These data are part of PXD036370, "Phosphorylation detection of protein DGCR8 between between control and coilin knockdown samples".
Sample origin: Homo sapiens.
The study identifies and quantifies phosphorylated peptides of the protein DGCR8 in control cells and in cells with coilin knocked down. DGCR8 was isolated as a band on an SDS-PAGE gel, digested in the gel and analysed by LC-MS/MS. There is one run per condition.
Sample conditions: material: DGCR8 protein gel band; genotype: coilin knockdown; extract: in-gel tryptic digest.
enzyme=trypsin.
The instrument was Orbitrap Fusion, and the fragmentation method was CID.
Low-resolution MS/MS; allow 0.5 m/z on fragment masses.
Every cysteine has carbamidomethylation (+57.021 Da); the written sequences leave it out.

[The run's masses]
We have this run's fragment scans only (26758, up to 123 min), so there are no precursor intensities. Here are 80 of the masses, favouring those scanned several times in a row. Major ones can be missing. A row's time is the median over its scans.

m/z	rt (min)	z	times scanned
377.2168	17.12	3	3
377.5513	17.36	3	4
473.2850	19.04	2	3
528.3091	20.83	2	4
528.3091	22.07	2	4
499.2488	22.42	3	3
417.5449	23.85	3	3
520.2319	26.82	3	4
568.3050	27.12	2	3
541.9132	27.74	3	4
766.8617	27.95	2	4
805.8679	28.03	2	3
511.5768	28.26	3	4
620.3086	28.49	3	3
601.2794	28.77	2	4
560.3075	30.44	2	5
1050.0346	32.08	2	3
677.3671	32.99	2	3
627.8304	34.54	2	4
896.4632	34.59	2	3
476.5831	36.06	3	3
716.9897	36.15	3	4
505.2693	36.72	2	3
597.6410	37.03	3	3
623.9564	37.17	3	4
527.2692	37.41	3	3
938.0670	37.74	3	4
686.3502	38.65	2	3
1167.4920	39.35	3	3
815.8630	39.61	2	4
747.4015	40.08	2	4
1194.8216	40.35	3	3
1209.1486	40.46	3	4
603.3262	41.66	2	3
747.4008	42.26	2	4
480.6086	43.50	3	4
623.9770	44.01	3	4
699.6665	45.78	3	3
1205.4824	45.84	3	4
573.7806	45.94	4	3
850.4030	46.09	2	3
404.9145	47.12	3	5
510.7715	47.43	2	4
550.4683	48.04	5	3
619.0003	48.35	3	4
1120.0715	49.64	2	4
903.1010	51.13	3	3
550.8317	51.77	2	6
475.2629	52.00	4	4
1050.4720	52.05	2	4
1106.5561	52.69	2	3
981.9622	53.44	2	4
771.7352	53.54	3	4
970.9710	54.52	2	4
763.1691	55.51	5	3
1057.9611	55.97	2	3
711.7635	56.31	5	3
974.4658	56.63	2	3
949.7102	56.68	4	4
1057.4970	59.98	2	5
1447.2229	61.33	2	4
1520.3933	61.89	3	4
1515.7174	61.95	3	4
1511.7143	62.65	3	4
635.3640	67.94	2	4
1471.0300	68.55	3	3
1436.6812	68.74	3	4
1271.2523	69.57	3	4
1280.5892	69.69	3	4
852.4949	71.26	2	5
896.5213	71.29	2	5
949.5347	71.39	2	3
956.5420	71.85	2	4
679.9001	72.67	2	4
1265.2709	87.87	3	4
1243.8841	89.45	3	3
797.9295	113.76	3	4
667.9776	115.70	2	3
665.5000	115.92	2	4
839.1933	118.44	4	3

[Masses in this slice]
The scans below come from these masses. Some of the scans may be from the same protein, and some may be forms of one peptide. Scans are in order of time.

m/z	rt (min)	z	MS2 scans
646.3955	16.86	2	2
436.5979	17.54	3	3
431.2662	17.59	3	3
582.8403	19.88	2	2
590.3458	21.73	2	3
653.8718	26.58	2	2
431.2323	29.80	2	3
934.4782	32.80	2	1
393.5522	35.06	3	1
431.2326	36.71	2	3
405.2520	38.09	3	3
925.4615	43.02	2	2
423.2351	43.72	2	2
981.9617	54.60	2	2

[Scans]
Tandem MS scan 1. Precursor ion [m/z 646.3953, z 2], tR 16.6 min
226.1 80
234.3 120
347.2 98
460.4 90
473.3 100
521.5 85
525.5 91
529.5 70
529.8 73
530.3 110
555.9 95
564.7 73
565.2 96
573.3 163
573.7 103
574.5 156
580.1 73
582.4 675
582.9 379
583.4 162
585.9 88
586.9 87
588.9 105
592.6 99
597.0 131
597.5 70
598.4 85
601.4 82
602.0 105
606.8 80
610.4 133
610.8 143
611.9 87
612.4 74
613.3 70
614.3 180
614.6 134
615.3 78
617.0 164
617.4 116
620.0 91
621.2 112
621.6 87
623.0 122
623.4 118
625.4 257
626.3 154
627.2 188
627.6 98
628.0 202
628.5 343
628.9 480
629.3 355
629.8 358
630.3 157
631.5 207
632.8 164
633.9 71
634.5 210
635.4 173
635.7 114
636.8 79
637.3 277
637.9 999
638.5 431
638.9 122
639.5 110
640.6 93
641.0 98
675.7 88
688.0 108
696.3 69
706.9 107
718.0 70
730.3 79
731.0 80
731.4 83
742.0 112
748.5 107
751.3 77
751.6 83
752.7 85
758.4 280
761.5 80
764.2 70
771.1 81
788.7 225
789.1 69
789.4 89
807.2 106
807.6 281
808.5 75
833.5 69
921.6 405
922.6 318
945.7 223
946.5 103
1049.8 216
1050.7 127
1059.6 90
Labelled peaks:
234.3: y2 +SK
347.2: y3 +L
460.4: y4 +I
597.5: y5 +H
921.6: y8 +PNL
1049.8: y9 +K
525.5: y9^2
582.4: b5
945.7: b8 +LHI
226.1: b2-NH3
637.9: parent-H2O^2
946.5: b8 isotope
1050.7: y9 isotope
Top hit: KNKPNLHILSK
P(correct): 98%
From: Microprocessor complex subunit DGCR8 (DGCR8, Q8WYQ5)

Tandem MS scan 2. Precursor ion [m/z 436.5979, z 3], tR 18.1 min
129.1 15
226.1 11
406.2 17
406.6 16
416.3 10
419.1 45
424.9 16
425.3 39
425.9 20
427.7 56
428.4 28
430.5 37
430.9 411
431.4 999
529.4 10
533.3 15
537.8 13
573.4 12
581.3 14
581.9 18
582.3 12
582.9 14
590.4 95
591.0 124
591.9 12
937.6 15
Labelled peaks:
937.6: y8
590.4: y10^2 +NK
430.9: parent-H2O^3
Top hit: KNKPNLH[+15.9949]ILSK
P(correct): 65%
Could also be: KNKP[+15.9949]NLHILSK, 5%; another sequence or form, 30%
The site of the modification is ambiguous.
From: Microprocessor complex subunit DGCR8 (DGCR8, Q8WYQ5), if the peptide is right

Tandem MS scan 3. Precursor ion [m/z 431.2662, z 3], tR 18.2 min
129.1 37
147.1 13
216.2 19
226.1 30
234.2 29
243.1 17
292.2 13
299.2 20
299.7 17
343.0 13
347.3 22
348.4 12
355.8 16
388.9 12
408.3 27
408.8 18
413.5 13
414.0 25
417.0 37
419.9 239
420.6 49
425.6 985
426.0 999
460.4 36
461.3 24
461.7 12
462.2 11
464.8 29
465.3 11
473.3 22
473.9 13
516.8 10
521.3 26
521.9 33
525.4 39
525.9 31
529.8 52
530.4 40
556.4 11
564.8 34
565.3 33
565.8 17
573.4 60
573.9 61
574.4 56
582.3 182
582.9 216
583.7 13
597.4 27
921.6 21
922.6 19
Same neutral mass as scan 1, at another charge, but 2 min later. Shared peaks include scan 1's y2, y3, y4, y5, y8 and y9^2.
Labelled peaks:
234.2: y2 +SK
347.3: y3 +L
460.4: y4 +I
597.4: y5 +H
921.6: y8 +PNL
525.4: y9^2 +K
417.0: b7^2
473.3: b8^2 +I
529.8: b9^2 +L
129.1: y1-H2O
226.1: b2-NH3
582.3: b5 or y10^2
425.6: parent-H2O^3
Top hit: KNKPNLHILSK
P(correct): 99%
From: Microprocessor complex subunit DGCR8 (DGCR8, Q8WYQ5)

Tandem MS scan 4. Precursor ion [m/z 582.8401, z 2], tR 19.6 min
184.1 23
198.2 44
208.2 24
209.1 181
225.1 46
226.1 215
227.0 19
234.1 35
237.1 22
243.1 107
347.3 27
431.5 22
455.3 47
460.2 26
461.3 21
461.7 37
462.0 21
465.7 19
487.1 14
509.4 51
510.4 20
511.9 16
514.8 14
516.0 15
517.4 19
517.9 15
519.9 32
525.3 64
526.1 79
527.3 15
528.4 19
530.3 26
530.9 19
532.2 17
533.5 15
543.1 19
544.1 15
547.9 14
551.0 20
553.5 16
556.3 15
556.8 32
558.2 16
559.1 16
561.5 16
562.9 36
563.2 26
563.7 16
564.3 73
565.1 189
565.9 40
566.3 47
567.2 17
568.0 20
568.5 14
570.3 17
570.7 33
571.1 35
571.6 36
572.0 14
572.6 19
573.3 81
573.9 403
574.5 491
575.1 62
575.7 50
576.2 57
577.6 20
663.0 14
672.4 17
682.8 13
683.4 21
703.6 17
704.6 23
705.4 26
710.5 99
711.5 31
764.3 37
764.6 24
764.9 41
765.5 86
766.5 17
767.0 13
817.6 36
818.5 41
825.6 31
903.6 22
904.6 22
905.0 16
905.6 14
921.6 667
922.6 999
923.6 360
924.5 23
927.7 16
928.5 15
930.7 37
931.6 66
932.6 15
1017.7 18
Relative to scan 1, the neutral mass is about 127.11 Da lighter. Shared peaks include scan 1's y2 and y3. Moved by the same mass: that scan's b5 to 455.3 (b4 here), b8 to 818.5 (b7 here), y9 to 922.6 (y8 here).
Labelled peaks:
234.1: y2 +SK
347.3: y3 +L
710.5: y6 +LHI
825.6: y7 +N[+0.9840]
922.6: y8 +P
243.1: b2 +NK
455.3: b4 +PN[+0.9840]
705.4: b6 +LH
818.5: b7 +I
931.6: b8 +L
904.6: y8-H2O
225.1: b2-H2O
226.1: b2-NH3
573.9: parent-H2O^2
711.5: y6 isotope
923.6: y8 isotope
932.6: b8 isotope
Top hit: NKPN[+0.9840]LHILSK
P(correct): 98%
From: Microprocessor complex subunit DGCR8 (DGCR8, Q8WYQ5)

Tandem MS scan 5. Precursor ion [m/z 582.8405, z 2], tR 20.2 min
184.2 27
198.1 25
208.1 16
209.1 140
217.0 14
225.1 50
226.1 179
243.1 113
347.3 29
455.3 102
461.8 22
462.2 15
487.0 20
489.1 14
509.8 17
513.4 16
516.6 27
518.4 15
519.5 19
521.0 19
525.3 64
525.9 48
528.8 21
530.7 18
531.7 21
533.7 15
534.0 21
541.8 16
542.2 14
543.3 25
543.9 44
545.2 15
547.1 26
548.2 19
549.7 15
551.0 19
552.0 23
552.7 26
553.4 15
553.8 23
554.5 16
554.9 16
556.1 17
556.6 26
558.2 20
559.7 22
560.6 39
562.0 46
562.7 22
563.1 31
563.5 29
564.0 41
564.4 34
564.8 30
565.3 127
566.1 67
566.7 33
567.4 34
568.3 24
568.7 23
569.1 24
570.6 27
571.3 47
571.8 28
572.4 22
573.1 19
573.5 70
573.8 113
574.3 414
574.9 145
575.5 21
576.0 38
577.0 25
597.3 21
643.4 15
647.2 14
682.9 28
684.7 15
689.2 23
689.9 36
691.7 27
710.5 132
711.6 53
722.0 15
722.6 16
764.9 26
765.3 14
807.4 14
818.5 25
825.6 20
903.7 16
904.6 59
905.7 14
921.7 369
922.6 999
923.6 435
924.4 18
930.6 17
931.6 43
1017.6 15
The same precursor as scan 4. Recurring here: scan 4's b2, b4, b7, b8, y3, y6, y7 and y8.
Labelled peaks:
347.3: y3 +LSK
597.3: y5 +HI
710.5: y6 +L
825.6: y7 +N[+0.9840]
922.6: y8 +P
243.1: b2 +NK
455.3: b4 +PN[+0.9840]
818.5: b7 +LHI
931.6: b8 +L
904.6: y8-H2O
225.1: b2-H2O
226.1: b2-NH3
574.3: parent-H2O^2
711.6: y6 isotope
923.6: y8 isotope
Top hit: NKPN[+0.9840]LHILSK
P(correct): 99%
From: Microprocessor complex subunit DGCR8 (DGCR8, Q8WYQ5)

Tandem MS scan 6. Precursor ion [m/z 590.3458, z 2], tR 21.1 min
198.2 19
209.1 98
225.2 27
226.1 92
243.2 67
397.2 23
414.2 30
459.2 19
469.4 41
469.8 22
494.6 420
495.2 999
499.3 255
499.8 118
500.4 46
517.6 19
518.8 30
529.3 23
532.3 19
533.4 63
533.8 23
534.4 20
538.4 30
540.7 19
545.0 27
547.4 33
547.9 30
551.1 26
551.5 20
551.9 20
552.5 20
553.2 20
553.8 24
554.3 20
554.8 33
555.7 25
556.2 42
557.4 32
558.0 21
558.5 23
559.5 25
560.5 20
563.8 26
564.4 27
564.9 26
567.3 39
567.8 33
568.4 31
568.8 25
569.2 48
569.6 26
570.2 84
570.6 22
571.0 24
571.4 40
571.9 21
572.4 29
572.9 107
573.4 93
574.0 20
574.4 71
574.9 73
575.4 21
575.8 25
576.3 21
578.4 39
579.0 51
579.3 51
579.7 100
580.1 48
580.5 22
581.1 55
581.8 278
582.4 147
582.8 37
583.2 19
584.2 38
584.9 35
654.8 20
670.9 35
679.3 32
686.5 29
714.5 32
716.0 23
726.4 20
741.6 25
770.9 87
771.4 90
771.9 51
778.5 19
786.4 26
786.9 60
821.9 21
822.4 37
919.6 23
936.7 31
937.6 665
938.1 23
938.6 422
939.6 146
Labelled peaks: nothing assigned
Top hit: none found

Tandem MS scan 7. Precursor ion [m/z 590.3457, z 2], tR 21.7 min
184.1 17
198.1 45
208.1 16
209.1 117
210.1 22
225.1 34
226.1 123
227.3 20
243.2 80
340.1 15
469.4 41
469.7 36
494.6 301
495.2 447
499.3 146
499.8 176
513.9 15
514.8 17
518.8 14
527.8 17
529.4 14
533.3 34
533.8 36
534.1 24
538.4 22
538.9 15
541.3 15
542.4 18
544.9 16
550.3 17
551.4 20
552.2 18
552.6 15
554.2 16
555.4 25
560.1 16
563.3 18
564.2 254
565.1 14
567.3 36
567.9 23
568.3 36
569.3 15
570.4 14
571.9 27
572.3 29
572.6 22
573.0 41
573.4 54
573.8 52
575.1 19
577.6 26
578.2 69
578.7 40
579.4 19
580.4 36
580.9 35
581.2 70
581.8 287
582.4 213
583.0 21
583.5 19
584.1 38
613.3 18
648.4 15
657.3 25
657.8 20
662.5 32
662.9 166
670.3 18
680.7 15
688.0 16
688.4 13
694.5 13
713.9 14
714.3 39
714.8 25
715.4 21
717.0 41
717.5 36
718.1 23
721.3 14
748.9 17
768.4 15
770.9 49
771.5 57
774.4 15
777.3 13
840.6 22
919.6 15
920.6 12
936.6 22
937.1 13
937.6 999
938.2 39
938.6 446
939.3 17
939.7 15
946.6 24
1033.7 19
Compared with scan 5, this peptide measures about 15.01 Da heavier. Shared peaks include that scan's b2. Shifted by that mass: scan 5's b8 to 946.6, y7 to 840.6, y8 to 937.6.
Labelled peaks:
840.6: y7
937.6: y8 +P
243.2: b2 +NK
567.3: b5 +PNL
946.6: b8 +H[+15.9949]IL
225.1: b2-H2O
226.1: b2-NH3
Top hit: NKPNLH[+15.9949]ILSK
P(correct): 60%
Could also be: another sequence or form, 40%
From: Microprocessor complex subunit DGCR8 (DGCR8, Q8WYQ5), if the peptide is right

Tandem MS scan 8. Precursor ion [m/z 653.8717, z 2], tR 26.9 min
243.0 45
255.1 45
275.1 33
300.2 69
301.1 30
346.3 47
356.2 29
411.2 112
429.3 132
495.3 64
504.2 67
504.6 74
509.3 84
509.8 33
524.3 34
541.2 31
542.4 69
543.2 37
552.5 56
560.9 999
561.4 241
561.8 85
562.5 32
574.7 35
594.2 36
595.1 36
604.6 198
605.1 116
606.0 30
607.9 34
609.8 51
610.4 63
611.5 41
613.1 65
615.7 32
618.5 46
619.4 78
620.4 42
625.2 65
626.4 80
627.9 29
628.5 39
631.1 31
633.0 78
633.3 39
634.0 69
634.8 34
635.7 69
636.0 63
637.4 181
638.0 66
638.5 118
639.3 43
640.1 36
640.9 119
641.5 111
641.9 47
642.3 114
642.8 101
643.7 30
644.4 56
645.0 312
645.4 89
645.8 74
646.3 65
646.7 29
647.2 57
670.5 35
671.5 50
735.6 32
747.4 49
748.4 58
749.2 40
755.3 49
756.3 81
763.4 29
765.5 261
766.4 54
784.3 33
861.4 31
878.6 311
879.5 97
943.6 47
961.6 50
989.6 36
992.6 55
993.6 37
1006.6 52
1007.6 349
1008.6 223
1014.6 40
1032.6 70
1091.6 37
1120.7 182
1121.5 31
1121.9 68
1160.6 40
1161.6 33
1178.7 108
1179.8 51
Labelled peaks:
346.3: y3 +AKK
509.3: y4 +Y
637.4: y5 +Q
765.5: y6 +Q
878.6: y7 +L
1007.6: y8 +E
1120.7: y9 +I
560.9: y9^2
300.2: b3 +SVI
429.3: b4 +E
542.4: b5 +L
670.5: b6 +Q
961.6: b8 +QY
1032.6: b9 +A
1160.6: b10 +K
748.4: y6-NH3
989.6: y8-H2O
411.2: b4-H2O
943.6: b8-H2O
1014.6: b9-H2O
645.0: parent-H2O^2
766.4: y6 isotope
879.5: y7 isotope
1008.6: y8 isotope
1121.5: y9 isotope
1161.6: b10 isotope
Top hit: SVIELQQYAKK
P(correct): 99%
From: Microprocessor complex subunit DGCR8 (DGCR8, Q8WYQ5)

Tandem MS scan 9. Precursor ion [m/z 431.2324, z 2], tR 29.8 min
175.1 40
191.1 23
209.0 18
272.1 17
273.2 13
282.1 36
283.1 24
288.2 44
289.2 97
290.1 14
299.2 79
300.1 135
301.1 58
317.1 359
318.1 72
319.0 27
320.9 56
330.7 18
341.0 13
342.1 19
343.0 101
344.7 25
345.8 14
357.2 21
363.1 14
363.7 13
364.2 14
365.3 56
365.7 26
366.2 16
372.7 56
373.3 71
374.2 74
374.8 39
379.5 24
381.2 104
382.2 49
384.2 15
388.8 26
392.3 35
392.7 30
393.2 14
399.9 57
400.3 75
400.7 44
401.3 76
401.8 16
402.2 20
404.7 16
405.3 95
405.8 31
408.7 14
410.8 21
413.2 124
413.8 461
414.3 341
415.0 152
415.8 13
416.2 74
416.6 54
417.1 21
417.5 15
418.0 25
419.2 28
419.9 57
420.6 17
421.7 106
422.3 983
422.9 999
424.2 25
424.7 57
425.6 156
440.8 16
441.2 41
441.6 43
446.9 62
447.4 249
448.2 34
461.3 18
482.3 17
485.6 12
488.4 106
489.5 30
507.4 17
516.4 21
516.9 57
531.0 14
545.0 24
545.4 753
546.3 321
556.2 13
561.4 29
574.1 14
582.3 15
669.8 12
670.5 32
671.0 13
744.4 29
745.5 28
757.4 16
Labelled peaks:
175.1: y1 +R
288.2: y2 +L
401.3: y3 +L
488.4: y4 +S
545.4: y5 +G
317.1: b2 +NW[+15.9949]
299.2: b2-H2O
300.1: b2-NH3
357.2: b3-NH3
289.2: a2
422.3: parent-H2O^2
489.5: y4 isotope
546.3: y5 isotope
Top hit: NW[+15.9949]GSLLR
P(correct): 55%
Could also be: another sequence or form, 45%
From: Microprocessor complex subunit DGCR8 (DGCR8, Q8WYQ5), if the peptide is right

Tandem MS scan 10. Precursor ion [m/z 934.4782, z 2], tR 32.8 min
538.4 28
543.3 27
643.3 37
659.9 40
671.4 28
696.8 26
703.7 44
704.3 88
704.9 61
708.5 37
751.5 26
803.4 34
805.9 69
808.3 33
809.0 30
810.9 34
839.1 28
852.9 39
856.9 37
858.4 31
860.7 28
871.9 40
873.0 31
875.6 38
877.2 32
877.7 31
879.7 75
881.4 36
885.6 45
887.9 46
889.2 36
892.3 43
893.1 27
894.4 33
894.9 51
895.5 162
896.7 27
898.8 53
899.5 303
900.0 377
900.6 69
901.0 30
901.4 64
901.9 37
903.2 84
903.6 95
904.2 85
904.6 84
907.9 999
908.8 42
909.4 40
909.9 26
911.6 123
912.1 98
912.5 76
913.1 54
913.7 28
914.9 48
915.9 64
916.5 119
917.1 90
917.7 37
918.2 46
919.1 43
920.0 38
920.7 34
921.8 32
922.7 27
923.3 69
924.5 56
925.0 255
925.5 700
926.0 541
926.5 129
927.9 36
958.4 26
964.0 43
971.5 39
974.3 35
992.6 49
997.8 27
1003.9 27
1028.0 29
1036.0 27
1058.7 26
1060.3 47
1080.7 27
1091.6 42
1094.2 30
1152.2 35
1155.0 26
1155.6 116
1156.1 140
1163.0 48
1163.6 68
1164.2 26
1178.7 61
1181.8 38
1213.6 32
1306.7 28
Labelled peaks:
992.6: y8
1091.6: y9 +V
1178.7: y10 +S
1306.7: y11 +K
671.4: b6-H2O
971.5: b9-NH3
1213.6: b11-NH3
925.0: parent-H2O^2
Top hit: QETSDKSVIELQQYAK via the M+1 peak
P(correct): 60%
Could also be: another sequence or form, 40%
From: Microprocessor complex subunit DGCR8 (DGCR8, Q8WYQ5), if the peptide is right

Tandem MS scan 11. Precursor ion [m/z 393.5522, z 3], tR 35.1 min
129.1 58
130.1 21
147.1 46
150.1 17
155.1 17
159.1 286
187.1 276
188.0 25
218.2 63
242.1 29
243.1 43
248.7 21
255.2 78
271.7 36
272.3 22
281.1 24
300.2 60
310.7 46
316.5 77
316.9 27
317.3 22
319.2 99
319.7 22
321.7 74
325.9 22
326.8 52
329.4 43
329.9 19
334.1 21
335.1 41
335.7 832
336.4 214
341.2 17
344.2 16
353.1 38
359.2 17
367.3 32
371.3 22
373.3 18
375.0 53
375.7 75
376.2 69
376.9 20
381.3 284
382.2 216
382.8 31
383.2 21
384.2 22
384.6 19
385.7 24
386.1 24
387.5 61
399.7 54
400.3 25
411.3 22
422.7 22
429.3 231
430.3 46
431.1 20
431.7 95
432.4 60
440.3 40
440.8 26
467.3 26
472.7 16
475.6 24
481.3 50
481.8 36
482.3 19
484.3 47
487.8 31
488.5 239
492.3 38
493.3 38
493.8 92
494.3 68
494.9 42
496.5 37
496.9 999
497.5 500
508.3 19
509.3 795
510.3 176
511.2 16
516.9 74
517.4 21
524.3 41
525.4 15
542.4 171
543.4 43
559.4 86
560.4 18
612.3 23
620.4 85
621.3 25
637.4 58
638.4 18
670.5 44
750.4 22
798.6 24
Compared with scan 8, the neutral mass is about 128.09 Da lighter. Shared peaks include scan 8's b3, b4, b5 and b6. Shifted by that mass: scan 8's y3 to 218.2 (y2 here), y4 to 381.3 (y3 here), y5 to 509.3 (y4 here), y6 to 637.4 (y5 here), y7 to 750.4 (y6 here).
Labelled peaks:
147.1: y1 +K
218.2: y2 +A
381.3: y3 +Y
509.3: y4 +Q
637.4: y5 +Q
319.2: y5^2
750.4: y6 +L
496.9: y8^2 +IE
187.1: b2 +SV
300.2: b3 +I
429.3: b4 +E
542.4: b5 +L
670.5: b6 +Q
335.7: b6^2
798.6: b7 +Q
620.4: y5-NH3
411.3: b4-H2O
159.1: a2
430.3: b4 isotope
510.3: y4 isotope
543.4: b5 isotope
621.3: y5-NH3 isotope
638.4: y5 isotope
Top hit: SVIELQQYAK
P(correct): 99%
From: Microprocessor complex subunit DGCR8 (DGCR8, Q8WYQ5)

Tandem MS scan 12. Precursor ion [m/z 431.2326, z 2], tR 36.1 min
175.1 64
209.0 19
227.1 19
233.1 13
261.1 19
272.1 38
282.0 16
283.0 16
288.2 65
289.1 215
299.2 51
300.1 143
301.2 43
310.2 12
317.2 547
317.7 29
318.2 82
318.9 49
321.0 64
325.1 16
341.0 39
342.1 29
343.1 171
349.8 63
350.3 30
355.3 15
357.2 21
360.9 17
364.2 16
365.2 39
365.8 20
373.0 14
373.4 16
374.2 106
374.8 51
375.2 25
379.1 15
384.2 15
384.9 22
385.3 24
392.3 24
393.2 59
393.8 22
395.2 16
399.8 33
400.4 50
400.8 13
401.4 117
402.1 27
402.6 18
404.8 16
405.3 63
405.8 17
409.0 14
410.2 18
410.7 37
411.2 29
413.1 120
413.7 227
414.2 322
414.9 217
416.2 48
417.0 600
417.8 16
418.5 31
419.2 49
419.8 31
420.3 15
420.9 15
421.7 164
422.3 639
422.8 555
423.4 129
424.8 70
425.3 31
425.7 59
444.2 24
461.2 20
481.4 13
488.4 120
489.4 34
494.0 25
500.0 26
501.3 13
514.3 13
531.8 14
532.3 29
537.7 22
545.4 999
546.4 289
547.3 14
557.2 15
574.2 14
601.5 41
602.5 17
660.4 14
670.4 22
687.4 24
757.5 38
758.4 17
Labelled peaks:
175.1: y1 +R
288.2: y2 +L
401.4: y3 +L
488.4: y4 +S
545.4: y5 +G
317.2: b2 +NW[+15.9949]
374.2: b3 +G
461.2: b4 +S
687.4: b6 +LL
299.2: b2-H2O
300.1: b2-NH3
357.2: b3-NH3
444.2: b4-NH3
670.4: b6-NH3
289.1: a2
422.3: parent-H2O^2
489.4: y4 isotope
546.4: y5 isotope
Top hit: NW[+15.9949]GSLLR
P(correct): 70%
Could also be: another sequence or form, 30%
From: Microprocessor complex subunit DGCR8 (DGCR8, Q8WYQ5), if the peptide is right

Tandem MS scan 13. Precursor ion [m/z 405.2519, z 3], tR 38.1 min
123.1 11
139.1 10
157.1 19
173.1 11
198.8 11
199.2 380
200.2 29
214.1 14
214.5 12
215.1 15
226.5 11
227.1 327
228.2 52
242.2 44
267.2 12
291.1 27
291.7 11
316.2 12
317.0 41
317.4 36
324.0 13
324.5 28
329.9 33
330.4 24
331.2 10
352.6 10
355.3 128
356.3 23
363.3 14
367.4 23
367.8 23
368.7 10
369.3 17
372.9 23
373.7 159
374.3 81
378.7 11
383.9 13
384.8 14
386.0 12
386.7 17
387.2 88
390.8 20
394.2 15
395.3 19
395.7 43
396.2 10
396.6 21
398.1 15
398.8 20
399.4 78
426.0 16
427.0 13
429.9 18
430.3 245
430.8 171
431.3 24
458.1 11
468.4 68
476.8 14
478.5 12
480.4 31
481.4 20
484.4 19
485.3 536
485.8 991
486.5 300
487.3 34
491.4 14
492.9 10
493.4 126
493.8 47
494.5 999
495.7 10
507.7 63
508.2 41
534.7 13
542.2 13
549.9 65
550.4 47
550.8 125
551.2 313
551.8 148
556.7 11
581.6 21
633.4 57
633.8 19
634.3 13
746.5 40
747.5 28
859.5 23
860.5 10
Labelled peaks:
633.4: y5
317.4: y5^2
746.5: y6 +L
373.7: y6^2
859.5: y7 +L
430.3: y7^2
494.5: y8^2 +Q
551.2: y9^2 +L
227.1: b2 +IL
355.3: b3 +Q
468.4: b4 +L
581.6: b5 +L
485.3: b8^2 +HPH[+15.9949]
199.2: a2
356.3: b3 isotope
860.5: y7 isotope
Top hit: ILQLLHPH[+15.9949]VK
P(correct): 35%
Could also be: ILQLLH[+15.9949]PHVK, 35%; another sequence or form, 30%
The site of the modification is ambiguous.
From: Microprocessor complex subunit DGCR8 (DGCR8, Q8WYQ5), if the peptide is right

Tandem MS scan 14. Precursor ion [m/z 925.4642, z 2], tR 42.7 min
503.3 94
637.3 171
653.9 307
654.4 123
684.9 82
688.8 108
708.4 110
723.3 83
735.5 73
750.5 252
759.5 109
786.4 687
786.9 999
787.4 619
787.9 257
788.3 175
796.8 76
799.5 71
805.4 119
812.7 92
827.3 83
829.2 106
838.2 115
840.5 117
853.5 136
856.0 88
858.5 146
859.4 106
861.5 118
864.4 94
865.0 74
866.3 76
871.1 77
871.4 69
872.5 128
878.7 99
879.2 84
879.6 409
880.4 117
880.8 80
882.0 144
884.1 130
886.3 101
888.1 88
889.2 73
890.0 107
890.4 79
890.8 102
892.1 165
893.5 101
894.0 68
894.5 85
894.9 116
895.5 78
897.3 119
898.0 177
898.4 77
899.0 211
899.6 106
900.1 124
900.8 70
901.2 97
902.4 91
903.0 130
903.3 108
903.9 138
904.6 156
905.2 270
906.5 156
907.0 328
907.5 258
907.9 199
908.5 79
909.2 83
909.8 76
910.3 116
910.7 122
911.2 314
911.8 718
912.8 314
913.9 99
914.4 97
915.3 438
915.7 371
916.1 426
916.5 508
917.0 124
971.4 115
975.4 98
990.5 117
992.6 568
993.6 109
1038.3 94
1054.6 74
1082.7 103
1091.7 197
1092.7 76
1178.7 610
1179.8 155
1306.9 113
Compared with scan 11, this peptide measures about 671.28 Da heavier. The peaks in common include that scan's y5 and y6. Shifted by that mass: scan 11's b2 to 858.5 (b8 here).
Labelled peaks:
637.3: y5
750.5: y6 +L
879.6: y7 +E
992.6: y8 +I
1091.7: y9 +V
1178.7: y10 +S
1306.9: y11 +K
653.9: y11^2
759.5: b7
858.5: b8 +V
735.5: b13^2
840.5: b8-H2O
916.5: parent-H2O^2
993.6: y8 isotope
1092.7: y9 isotope
1179.8: y10 isotope
Top hit: [-17.0265]-QETSDKSVIELQQYAK
P(correct): 99%
From: Microprocessor complex subunit DGCR8 (DGCR8, Q8WYQ5)

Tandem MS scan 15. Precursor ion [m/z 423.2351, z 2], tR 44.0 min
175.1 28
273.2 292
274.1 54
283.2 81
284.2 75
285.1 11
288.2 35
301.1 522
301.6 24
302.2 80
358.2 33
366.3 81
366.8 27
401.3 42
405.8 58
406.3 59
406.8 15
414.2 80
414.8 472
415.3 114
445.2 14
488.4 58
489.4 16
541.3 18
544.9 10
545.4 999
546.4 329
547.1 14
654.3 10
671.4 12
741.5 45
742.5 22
Labelled peaks:
175.1: y1 +R
288.2: y2 +L
401.3: y3 +L
488.4: y4 +S
545.4: y5 +G
366.3: y6^2 +W
301.1: b2 +NW
358.2: b3 +G
445.2: b4 +S
671.4: b6 +LL
283.2: b2-H2O
541.3: b5-NH3
654.3: b6-NH3
273.2: a2
414.2: parent-H2O^2
489.4: y4 isotope
546.4: y5 isotope
Top hit: NWGSLLR
P(correct): 99%
From: Microprocessor complex subunit DGCR8 (DGCR8, Q8WYQ5)

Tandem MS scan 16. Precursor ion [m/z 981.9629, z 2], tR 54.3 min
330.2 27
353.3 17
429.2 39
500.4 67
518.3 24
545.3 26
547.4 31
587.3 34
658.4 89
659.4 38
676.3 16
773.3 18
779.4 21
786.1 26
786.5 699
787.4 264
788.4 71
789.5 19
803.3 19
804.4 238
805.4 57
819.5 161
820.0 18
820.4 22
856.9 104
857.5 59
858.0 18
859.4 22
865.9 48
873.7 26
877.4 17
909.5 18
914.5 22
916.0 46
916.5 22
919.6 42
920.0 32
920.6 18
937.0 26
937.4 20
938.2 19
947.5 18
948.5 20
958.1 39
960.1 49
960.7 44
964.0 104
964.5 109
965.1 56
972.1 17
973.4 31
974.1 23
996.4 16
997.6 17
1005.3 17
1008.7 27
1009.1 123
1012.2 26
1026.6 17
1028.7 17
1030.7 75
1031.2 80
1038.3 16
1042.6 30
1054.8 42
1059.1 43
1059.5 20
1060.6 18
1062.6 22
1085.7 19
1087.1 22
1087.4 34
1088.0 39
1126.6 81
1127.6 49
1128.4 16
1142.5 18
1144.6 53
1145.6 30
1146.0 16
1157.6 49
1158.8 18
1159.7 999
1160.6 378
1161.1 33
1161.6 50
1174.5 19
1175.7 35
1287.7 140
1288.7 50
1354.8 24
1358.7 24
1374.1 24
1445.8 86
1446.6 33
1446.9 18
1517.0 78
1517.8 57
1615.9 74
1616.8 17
Labelled peaks: nothing assigned
Top hit: unassigned

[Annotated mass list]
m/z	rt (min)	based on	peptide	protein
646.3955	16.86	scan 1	KNKPNLHILSK	DGCR8
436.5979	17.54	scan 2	KNKPNLH[+15.9949]ILSK (uncertain)	DGCR8, if the peptide is right
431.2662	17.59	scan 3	KNKPNLHILSK	DGCR8
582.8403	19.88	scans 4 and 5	NKPN[+0.9840]LHILSK	DGCR8
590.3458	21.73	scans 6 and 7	NKPNLH[+15.9949]ILSK (uncertain)	DGCR8, if the peptide is right
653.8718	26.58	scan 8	SVIELQQYAKK	DGCR8
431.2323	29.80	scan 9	NW[+15.9949]GSLLR (uncertain)	DGCR8, if the peptide is right
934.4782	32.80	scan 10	QETSDKSVIELQQYAK via the M+1 peak (uncertain)	DGCR8, if the peptide is right
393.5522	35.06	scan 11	SVIELQQYAK	DGCR8
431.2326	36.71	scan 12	NW[+15.9949]GSLLR (uncertain)	DGCR8, if the peptide is right
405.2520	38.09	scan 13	ILQLLHPH[+15.9949]VK (only a guess)	DGCR8, if the peptide is right
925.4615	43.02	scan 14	[-17.0265]-QETSDKSVIELQQYAK	DGCR8
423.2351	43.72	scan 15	NWGSLLR	DGCR8
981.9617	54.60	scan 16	no label	-

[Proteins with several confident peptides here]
- Scans 1, 3, 4, 5, 8, 11, 14 and 15: 6 peptides of Microprocessor complex subunit DGCR8 (DGCR8, Q8WYQ5). These scans cover residues 690-696 and 708-734 of its 773 residues. Scans 2, 7, 9, 10, 12 and 13 may belong here too.